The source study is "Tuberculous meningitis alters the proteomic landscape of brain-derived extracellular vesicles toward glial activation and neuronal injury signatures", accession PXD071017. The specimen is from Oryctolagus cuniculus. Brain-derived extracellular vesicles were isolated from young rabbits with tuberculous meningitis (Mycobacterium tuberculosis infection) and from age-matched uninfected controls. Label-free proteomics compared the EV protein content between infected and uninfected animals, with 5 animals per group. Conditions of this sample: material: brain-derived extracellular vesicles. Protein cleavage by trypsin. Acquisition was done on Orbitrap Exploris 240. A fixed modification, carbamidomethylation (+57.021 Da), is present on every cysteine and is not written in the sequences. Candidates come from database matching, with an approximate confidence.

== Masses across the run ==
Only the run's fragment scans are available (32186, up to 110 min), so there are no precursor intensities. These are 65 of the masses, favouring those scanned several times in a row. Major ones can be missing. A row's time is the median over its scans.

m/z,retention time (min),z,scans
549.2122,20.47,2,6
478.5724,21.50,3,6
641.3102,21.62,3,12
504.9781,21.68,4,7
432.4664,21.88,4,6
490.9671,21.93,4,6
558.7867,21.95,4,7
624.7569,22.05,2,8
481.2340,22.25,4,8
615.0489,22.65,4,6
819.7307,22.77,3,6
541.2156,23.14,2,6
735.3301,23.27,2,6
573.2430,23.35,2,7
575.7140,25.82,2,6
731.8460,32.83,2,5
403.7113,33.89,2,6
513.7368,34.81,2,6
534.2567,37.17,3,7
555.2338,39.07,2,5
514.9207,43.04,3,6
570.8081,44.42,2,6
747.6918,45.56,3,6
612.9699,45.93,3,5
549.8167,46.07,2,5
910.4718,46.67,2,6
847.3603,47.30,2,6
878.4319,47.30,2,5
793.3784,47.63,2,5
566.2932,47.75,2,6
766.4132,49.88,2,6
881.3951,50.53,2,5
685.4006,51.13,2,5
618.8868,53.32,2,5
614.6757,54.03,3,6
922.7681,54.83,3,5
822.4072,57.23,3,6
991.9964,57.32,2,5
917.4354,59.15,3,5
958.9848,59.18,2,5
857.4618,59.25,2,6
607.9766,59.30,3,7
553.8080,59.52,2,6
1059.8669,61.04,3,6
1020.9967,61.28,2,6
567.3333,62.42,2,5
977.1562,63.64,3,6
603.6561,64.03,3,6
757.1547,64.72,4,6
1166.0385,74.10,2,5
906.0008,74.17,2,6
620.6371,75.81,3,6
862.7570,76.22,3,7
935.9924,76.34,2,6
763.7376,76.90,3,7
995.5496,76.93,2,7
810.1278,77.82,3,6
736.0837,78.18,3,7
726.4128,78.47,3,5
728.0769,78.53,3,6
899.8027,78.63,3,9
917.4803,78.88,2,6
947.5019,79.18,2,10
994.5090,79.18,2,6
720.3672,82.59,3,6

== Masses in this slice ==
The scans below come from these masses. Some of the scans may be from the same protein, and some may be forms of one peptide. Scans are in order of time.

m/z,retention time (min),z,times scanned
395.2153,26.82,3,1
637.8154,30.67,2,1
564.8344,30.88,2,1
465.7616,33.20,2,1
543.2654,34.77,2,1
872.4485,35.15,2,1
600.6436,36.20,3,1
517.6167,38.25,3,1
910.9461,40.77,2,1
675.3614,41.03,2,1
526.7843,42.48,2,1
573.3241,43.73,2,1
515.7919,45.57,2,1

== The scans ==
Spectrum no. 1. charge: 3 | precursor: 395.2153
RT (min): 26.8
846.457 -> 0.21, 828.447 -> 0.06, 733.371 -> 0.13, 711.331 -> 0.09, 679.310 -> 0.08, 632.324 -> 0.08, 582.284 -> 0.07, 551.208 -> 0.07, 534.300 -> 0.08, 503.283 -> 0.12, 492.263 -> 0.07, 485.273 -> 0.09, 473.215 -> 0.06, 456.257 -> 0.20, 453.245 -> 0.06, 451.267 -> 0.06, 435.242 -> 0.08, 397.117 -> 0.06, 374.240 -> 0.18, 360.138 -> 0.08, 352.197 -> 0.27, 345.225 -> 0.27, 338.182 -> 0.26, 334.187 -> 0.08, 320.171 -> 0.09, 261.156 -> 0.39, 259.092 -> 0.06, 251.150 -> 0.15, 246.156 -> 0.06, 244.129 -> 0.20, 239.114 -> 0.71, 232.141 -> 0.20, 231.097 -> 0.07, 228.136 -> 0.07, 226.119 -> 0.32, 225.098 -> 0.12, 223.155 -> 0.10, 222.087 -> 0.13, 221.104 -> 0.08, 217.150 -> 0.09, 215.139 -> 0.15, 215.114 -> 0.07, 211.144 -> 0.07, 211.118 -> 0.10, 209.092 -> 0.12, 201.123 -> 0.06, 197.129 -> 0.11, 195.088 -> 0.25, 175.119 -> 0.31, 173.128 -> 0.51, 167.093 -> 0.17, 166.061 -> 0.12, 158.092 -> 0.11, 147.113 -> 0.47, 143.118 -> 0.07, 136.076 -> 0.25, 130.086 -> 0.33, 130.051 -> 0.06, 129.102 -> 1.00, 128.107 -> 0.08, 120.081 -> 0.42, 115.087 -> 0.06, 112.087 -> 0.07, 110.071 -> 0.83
Interpreted peaks:
  147.113 y1
  261.156 y2
  374.240 y3
  503.283 y4
  632.324 y5
  733.371 y6
  846.457 y7
  492.263 y8²⁺
  201.123 b2
  338.182 b3
  451.267 b4
  129.102 y1-H2O
  130.086 y1-NH3
  244.129 y2-NH3
  485.273 y4-H2O
  828.447 y7-H2O
  320.171 b3-H2O
  534.300 b5-H2O
  173.128 a2
  334.187 internal THL-H2O
  352.197 internal THL
  360.138 internal TEE
  453.245 internal THLT
  110.071 immonium H
Call: VTHLTEELNK (99%)

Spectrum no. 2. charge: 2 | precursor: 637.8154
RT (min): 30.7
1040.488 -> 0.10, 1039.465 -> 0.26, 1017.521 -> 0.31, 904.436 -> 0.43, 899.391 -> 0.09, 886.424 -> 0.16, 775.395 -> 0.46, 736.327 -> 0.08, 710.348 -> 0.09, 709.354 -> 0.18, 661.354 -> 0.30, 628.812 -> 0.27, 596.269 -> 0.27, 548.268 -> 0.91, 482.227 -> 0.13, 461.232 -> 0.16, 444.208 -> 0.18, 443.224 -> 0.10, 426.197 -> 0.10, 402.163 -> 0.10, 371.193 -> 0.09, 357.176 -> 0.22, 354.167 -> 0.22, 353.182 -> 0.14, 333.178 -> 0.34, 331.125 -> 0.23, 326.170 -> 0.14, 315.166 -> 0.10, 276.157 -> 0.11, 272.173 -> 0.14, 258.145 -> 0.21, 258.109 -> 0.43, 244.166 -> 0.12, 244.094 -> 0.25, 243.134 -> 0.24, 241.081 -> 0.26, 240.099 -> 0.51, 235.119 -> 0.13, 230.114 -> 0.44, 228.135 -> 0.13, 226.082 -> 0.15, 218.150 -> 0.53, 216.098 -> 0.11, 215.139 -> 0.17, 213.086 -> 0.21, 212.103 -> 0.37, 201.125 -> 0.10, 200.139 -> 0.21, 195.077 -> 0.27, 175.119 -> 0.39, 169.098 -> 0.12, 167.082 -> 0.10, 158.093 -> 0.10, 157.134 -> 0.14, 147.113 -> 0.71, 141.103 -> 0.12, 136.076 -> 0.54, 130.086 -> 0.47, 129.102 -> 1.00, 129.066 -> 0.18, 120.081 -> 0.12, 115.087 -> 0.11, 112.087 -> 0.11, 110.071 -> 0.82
Interpreted peaks:
  147.113 y1
  218.150 y2
  333.178 y3
  461.232 y4
  548.268 y5
  661.354 y6
  775.395 y7
  904.436 y8
  1017.521 y9
  258.109 b2
  371.193 b3
  129.102 y1-H2O
  130.086 y1-NH3
  200.139 y2-H2O
  201.125 y2-NH3
  315.166 y3-H2O
  443.224 y4-H2O
  444.208 y4-NH3
  886.424 y8-H2O
  240.099 b2-H2O
  241.081 b2-NH3
  353.182 b3-H2O
  354.167 b3-NH3
  482.227 b4-H2O
  596.269 b5-H2O
  709.354 b6-H2O
  1039.465 b9-H2O
  230.114 a2
  628.812 precursor-H2O²⁺
  215.139 internal EI-CO
  216.098 internal SQ
  226.082 internal EN-H2O
  228.135 internal NI
  243.134 internal EI
  244.094 internal EN
  331.125 internal SQD
  357.176 internal IEN
  402.163 internal SQDA
Call: QEIENISQDAK (99%)

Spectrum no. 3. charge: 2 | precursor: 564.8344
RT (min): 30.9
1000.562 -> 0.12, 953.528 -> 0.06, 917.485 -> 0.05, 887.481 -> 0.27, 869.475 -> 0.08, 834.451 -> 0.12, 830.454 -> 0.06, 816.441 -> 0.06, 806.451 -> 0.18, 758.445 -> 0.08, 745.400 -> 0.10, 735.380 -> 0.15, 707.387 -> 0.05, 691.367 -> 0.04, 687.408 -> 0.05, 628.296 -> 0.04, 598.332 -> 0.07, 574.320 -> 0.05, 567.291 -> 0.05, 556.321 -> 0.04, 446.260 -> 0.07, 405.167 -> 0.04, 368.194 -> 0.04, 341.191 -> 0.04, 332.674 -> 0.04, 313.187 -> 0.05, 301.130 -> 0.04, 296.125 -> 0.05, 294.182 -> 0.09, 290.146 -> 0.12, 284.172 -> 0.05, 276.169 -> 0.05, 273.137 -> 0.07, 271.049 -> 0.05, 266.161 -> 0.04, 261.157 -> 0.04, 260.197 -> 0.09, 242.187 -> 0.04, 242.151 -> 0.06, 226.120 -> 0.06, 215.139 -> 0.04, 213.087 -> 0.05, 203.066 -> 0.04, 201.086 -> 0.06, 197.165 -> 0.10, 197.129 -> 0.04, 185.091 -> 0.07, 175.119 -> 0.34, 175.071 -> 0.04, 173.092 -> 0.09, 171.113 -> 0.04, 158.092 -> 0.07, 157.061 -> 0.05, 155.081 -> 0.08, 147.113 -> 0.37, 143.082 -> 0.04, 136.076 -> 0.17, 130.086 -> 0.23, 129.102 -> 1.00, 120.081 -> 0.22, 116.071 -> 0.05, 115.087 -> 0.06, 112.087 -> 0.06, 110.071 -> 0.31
Interpreted peaks:
  147.113 y1
  260.197 y2
  446.260 y4
  574.320 y5
  687.408 y6
  758.445 y7
  887.481 y8
  1000.562 y9
  242.187 b2
  869.475 b8
  129.102 y1-H2O
  130.086 y1-NH3
  556.321 precursor-NH3²⁺
  313.187 internal ALQ
Call: KIEALQGEIK (99%)
Probably mixed in: DPTAFGSGIHK, charge 2, m/z 565.29; its peaks: b2 213.087, y2 284.172, y6 598.332, y7 745.400, y8 816.441, y9 917.485

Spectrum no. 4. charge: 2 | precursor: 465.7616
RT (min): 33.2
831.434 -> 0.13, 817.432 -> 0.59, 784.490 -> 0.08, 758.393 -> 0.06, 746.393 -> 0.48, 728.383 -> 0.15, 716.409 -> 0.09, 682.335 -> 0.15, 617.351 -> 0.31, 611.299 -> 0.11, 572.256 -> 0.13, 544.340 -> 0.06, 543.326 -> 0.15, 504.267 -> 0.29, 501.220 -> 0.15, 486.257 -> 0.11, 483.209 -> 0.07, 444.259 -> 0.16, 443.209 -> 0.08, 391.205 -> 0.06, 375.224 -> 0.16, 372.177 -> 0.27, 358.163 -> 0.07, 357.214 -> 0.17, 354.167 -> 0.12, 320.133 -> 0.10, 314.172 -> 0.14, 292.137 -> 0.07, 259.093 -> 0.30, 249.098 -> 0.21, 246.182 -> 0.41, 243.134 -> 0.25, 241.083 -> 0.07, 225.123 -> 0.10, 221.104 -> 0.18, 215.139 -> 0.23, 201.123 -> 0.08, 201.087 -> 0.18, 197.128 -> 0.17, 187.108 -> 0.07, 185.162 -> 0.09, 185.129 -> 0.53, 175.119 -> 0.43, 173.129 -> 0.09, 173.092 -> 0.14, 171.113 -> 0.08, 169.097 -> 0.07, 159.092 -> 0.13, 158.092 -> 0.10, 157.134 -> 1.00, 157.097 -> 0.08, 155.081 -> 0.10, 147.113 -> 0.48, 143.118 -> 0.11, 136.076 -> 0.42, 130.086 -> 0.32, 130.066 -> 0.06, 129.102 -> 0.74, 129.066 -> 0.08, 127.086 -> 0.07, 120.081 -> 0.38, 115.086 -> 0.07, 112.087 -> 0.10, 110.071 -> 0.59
Interpreted peaks:
  147.113 y1
  246.182 y2
  375.224 y3
  504.267 y4
  617.351 y5
  746.393 y6
  817.432 y7
  185.129 b2
  314.172 b3
  129.102 y1-H2O
  130.086 y1-NH3
  357.214 y3-H2O
  486.257 y4-H2O
  728.383 y6-H2O
  157.134 a2
  354.167 internal EIE-H2O
  358.163 internal EEV
  372.177 internal EIE
  501.220 internal EIEE
Call: LAEIEEVK (99%)

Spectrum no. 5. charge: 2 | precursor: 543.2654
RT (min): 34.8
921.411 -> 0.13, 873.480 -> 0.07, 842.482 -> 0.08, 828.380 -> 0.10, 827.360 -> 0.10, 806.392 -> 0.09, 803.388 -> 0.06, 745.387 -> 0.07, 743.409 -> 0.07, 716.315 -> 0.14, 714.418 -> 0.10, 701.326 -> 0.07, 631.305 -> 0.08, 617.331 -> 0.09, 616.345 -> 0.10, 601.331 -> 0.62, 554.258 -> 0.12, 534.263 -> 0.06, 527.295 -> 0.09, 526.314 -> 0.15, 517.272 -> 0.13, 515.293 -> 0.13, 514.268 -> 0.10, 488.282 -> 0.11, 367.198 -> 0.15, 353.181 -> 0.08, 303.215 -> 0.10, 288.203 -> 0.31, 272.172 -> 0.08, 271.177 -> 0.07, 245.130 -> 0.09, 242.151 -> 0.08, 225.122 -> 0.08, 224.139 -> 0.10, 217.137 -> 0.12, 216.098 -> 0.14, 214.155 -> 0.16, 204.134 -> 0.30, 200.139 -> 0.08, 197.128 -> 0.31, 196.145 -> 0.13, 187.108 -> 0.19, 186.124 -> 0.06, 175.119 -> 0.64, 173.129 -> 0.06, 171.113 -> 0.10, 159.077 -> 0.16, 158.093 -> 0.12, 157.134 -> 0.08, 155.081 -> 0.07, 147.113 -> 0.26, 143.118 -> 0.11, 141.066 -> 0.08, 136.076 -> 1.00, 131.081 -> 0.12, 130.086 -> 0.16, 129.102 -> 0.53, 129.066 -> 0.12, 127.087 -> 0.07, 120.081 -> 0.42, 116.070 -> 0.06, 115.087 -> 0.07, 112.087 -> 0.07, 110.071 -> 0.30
Interpreted peaks:
  147.113 y1
  204.134 y2
  367.198 y3
  514.268 y4
  242.151 b2
  129.102 y1-H2O
  130.086 y1-NH3
  186.124 y2-H2O
  187.108 y2-NH3
  827.360 y7-NH3
  224.139 b2-H2O
  225.122 b2-NH3
  353.181 b3-NH3
  554.258 b5-H2O
  701.326 b6-H2O
  921.411 b8-H2O
  214.155 a2
  534.263 precursor-H2O²⁺
  120.081 immonium F
  136.076 immonium Y
Call: QLQSDFYGK (99%)

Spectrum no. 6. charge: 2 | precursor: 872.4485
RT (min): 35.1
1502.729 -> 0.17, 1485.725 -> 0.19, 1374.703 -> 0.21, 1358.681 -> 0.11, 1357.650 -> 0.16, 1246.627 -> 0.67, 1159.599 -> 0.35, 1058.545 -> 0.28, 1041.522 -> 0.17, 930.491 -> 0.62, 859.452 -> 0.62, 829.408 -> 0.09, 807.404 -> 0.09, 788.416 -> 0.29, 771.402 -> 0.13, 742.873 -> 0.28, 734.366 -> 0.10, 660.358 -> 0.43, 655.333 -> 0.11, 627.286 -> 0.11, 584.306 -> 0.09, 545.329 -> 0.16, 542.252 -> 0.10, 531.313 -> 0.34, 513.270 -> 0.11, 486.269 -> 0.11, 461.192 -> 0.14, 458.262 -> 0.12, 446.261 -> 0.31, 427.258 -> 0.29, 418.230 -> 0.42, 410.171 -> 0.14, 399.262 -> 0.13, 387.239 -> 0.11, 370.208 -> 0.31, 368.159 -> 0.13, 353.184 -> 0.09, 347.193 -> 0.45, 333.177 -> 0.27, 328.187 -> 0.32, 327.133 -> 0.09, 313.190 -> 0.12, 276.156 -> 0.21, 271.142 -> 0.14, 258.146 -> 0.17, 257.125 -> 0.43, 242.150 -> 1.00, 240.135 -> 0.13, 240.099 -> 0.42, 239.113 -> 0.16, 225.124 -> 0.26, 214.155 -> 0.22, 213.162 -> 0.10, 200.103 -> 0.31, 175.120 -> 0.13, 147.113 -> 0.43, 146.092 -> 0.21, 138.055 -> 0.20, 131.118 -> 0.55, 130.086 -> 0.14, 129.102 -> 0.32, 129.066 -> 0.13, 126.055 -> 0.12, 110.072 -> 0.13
Interpreted peaks:
  147.113 y1
  276.156 y2
  347.193 y3
  418.230 y4
  531.313 y5
  660.358 y6
  788.416 y7
  859.452 y8
  930.491 y9
  1058.545 y10
  1159.599 y11
  1246.627 y12
  242.150 b2
  370.208 b3
  129.102 y1-H2O
  130.086 y1-NH3
  258.146 y2-H2O
  1041.522 y10-NH3
  1357.650 y13-NH3
  1485.725 y14-NH3
  742.873 y14-H2O²⁺
  225.124 b2-NH3
  353.184 b3-NH3
  214.155 a2
  200.103 internal QA
  257.125 internal QQ
  271.142 internal QAA
Call: LQQQSTQAAQELAAEK (99%)

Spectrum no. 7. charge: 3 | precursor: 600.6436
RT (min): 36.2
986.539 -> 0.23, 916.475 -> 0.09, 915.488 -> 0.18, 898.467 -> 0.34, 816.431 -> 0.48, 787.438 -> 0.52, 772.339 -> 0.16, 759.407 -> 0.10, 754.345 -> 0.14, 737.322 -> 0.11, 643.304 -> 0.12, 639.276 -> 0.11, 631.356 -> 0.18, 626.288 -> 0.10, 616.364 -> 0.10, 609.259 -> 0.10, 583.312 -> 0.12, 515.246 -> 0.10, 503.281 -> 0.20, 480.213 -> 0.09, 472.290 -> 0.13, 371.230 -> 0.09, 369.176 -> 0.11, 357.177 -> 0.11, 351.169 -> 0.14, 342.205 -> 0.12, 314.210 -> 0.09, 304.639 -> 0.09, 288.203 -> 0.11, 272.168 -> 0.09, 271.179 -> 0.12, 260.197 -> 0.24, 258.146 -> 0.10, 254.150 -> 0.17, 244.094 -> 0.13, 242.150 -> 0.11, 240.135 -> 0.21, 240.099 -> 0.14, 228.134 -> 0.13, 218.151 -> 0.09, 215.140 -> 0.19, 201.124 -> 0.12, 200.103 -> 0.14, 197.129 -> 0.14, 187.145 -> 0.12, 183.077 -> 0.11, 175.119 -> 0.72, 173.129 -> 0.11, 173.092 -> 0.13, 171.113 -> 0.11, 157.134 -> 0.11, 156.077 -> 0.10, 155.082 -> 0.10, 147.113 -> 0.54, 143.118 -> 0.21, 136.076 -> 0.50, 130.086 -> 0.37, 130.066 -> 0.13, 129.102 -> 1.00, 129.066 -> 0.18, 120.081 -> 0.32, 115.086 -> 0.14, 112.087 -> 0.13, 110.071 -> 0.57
Interpreted peaks:
  147.113 y1
  260.197 y2
  503.281 y4
  616.364 y5
  787.438 y7
  915.488 y8
  258.146 b2
  772.339 b6
  129.102 y1-H2O
  130.086 y1-NH3
  371.230 y3-H2O
  898.467 y8-NH3
  240.135 b2-H2O
  369.176 b3-H2O
  626.288 b5-H2O
  754.345 b6-H2O
  357.177 internal INE
  515.246 internal KEEQ
Call: EKEEQQLQGNINELK (99%)

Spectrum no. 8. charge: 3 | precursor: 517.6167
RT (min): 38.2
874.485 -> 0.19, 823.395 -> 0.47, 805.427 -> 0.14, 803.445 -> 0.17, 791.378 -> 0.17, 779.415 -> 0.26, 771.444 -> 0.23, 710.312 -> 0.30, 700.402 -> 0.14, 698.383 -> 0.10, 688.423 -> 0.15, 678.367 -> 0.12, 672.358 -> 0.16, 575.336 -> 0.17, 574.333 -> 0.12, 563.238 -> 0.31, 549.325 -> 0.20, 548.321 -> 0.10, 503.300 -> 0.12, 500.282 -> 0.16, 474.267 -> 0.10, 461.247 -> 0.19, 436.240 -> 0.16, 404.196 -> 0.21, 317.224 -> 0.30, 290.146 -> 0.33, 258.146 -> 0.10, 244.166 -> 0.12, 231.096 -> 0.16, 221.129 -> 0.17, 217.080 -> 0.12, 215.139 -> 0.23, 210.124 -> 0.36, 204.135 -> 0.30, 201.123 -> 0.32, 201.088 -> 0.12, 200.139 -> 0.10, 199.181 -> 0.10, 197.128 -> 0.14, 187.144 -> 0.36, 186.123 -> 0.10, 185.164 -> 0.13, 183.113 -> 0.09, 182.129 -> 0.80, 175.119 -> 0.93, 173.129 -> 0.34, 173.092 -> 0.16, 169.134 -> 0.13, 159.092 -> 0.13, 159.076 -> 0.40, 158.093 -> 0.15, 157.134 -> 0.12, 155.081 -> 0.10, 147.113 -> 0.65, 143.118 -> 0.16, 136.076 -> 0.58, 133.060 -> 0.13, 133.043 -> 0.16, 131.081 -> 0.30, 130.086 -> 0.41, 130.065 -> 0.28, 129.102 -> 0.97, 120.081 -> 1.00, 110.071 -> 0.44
Interpreted peaks:
  147.113 y1
  436.240 y4
  549.325 y5
  678.367 y6
  779.415 y7
  201.088 b2
  672.358 b6
  129.102 y1-H2O
  130.086 y1-NH3
  173.092 a2
Call: AEKETLVTELSTTK as its M+1 isotope (90%)

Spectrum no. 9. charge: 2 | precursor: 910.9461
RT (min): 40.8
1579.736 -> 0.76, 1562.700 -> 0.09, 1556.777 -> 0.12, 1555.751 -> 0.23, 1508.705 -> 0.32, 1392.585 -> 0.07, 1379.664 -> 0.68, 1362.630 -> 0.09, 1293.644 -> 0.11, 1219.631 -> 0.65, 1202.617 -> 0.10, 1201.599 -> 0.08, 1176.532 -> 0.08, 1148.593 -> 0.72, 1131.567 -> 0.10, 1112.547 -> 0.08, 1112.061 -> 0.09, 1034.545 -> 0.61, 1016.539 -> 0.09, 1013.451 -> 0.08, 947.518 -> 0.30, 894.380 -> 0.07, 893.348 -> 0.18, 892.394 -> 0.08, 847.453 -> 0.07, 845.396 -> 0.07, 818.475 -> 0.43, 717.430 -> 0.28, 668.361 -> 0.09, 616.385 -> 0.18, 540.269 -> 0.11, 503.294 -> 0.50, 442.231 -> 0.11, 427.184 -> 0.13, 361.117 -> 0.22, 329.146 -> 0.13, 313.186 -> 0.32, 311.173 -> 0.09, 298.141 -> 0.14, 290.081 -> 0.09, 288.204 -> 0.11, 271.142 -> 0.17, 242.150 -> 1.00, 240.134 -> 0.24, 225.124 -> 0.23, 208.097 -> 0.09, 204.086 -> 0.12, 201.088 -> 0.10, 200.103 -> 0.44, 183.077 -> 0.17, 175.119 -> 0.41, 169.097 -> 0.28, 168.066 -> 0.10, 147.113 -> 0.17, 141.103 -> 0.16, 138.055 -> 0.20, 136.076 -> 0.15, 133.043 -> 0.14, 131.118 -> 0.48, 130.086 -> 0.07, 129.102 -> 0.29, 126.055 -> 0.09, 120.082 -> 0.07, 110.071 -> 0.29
Interpreted peaks:
  175.119 y1
  288.204 y2
  503.294 y4
  616.385 y5
  717.430 y6
  818.475 y7
  947.518 y8
  1034.545 y9
  1148.593 y10
  1219.631 y11
  1379.664 y12
  1508.705 y13
  1579.736 y14
  242.150 b2
  313.186 b3
  442.231 b4
  1016.539 y9-H2O
  1131.567 y10-NH3
  1362.630 y12-NH3
  845.396 y15-H2O²⁺
  225.124 b2-NH3
  183.077 internal AE-H2O
  200.103 internal QA
  201.088 internal AE
  290.081 internal EC
  329.146 internal QAE
  361.117 internal AEC
  133.043 immonium C(cam)
Call: LQAECANSETTISQLR (99%)

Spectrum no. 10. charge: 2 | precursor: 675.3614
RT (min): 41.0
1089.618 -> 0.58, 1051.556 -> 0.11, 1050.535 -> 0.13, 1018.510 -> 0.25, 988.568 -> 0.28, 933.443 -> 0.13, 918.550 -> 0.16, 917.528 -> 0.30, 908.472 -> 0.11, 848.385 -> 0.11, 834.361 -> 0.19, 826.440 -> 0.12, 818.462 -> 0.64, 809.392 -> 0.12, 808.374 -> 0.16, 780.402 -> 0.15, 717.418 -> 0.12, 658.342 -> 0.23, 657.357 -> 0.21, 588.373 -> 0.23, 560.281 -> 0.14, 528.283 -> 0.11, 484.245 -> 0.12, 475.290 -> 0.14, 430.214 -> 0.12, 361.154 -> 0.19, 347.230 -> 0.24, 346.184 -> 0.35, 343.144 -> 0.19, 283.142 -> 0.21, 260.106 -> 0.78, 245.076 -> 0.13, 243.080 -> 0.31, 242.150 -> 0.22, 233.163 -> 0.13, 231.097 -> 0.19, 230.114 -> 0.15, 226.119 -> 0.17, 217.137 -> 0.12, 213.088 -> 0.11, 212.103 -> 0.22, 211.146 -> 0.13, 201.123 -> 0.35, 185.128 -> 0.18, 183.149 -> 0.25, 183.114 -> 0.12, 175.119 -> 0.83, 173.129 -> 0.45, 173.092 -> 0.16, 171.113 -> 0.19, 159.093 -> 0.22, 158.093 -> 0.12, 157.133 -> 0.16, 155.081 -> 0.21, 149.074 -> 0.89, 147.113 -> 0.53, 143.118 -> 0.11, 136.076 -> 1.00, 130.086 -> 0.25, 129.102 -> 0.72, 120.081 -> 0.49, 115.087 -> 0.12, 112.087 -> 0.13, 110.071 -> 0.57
Interpreted peaks:
  147.113 y1
  347.230 y3
  475.290 y4
  588.373 y5
  717.418 y6
  818.462 y7
  917.528 y8
  988.568 y9
  1089.618 y10
  260.106 b2
  361.154 b3
  129.102 y1-H2O
  130.086 y1-NH3
  243.080 b2-NH3
  343.144 b3-H2O
Call: MQTAVTELQTVK as its M+1 isotope (99%)

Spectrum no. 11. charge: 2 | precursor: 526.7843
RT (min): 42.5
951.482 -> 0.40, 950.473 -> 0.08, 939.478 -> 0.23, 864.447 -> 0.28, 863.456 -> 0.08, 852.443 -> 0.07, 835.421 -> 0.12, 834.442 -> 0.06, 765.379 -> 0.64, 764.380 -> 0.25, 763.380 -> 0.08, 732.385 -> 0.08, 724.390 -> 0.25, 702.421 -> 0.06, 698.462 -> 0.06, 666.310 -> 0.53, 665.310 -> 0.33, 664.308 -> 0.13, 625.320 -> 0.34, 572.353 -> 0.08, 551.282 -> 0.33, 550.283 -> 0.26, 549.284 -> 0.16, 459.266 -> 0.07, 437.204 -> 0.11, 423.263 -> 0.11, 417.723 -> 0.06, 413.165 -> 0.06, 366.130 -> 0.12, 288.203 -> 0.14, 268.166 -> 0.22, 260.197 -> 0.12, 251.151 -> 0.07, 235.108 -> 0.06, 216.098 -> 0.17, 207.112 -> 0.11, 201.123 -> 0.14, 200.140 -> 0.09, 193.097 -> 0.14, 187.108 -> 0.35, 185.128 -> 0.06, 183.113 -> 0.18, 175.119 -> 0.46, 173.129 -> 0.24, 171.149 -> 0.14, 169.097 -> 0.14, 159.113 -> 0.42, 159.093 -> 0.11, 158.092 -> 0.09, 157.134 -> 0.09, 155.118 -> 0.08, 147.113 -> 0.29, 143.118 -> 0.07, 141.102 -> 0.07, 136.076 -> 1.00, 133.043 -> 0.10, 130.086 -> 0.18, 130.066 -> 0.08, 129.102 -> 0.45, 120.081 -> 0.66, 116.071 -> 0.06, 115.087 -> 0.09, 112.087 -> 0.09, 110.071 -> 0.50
Interpreted peaks:
  147.113 y1
  260.197 y2
  423.263 y3
  625.320 y5
  724.390 y6
  852.443 y7
  939.478 y8
  201.123 b2
  129.102 y1-H2O
  130.086 y1-NH3
  834.442 y7-H2O
  835.421 y7-NH3
  417.723 y7-H2O²⁺
  183.113 b2-H2O
  173.129 a2
  366.130 internal SDY
  136.076 immonium Y
Call: LSQVSDYLK (99%)

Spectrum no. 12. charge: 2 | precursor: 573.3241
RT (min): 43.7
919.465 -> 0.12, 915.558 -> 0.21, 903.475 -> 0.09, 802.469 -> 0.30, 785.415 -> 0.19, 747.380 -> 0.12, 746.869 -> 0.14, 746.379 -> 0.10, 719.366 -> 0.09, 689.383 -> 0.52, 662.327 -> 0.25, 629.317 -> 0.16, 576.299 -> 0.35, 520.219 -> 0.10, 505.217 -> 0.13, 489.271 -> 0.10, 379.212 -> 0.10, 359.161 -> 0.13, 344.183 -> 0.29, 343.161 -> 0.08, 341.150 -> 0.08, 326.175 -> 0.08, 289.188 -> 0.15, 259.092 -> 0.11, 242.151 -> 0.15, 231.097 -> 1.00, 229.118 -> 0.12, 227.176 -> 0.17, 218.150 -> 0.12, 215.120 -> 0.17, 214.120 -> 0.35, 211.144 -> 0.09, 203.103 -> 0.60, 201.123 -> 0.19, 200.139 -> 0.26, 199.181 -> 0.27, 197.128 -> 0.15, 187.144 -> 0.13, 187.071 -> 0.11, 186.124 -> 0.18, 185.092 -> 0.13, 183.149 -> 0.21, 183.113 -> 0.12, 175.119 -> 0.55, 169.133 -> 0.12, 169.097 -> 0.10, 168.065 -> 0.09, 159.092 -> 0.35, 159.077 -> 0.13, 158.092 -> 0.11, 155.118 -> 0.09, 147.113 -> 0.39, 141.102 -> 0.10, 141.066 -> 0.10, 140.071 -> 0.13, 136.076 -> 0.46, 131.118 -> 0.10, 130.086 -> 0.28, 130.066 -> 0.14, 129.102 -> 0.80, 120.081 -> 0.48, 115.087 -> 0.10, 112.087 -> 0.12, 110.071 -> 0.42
Interpreted peaks:
  147.113 y1
  218.150 y2
  289.188 y3
  489.271 y5
  576.299 y6
  689.383 y7
  802.469 y8
  915.558 y9
  231.097 b2
  344.183 b3
  129.102 y1-H2O
  130.086 y1-NH3
  200.139 y2-H2O
  201.123 y2-NH3
  326.175 b3-H2O
  203.103 a2
  343.161 internal AEAA
Call: TELLLSAEAAK (99%)

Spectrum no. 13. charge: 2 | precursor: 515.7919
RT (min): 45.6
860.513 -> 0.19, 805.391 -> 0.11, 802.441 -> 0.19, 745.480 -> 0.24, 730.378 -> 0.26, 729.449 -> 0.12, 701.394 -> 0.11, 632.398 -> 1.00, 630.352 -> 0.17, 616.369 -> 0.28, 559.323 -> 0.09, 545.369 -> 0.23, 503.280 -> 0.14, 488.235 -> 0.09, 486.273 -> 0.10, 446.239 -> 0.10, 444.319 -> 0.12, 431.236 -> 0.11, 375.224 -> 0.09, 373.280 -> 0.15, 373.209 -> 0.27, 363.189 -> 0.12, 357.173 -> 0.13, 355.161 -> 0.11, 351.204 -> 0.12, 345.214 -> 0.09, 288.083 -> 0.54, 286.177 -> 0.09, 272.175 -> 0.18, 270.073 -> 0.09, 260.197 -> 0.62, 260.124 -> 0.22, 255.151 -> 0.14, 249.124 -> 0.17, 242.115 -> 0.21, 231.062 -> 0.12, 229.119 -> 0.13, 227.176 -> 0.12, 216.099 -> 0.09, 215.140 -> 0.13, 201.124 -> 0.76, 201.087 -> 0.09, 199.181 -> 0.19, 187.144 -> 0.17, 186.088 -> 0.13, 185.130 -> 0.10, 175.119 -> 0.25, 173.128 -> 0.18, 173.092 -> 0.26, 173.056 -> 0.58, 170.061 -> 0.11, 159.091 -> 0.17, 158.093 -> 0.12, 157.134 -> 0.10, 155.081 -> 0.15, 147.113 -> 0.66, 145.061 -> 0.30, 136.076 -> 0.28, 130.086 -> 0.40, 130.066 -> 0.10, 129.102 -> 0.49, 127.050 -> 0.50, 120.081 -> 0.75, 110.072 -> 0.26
Interpreted peaks:
  147.113 y1
  260.197 y2
  375.224 y3
  503.280 y4
  616.369 y5
  729.449 y6
  201.087 b2
  129.102 y1-H2O
  130.086 y1-NH3
  173.092 a2
Call: EATLIQDLK (99%)
Probably mixed in: GDDLSTAILK, charge 2, m/z 516.78; its peaks: b2 173.056, b3 288.083, y3 373.280, y4 444.319, y5 545.369, y6 632.398, y7 745.480, y8 860.513

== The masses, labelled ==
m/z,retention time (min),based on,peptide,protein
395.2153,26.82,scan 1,VTHLTEELNK,EEA1
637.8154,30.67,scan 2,QEIENISQDAK,EEA1
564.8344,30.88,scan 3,KIEALQGEIK,EEA1
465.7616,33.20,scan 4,LAEIEEVK,EEA1
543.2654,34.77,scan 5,QLQSDFYGK,EEA1
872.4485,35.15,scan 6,LQQQSTQAAQELAAEK,EEA1
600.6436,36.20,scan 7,EKEEQQLQGNINELK,EEA1
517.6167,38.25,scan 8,AEKETLVTELSTTK as its M+1 isotope,EEA1
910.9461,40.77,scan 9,LQAECANSETTISQLR,EEA1
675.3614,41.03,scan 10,MQTAVTELQTVK as its M+1 isotope,EEA1
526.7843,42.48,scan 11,LSQVSDYLK,EEA1
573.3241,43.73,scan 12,TELLLSAEAAK,EEA1
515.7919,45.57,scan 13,EATLIQDLK,EEA1

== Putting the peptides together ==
- Scans 1, 2, 3, 4, 5, 6, 7, 8, 9, 10, 11, 12 and 13: 13 peptides of Early endosome antigen 1 (EEA1, G1SWY6). These scans cover residues 193-211, 257-272, 607-617, 726-736, 746-771, 774-782, 863-877, 886-895, 908-923, 942-950 and 1038-1045 of its 1323 residues.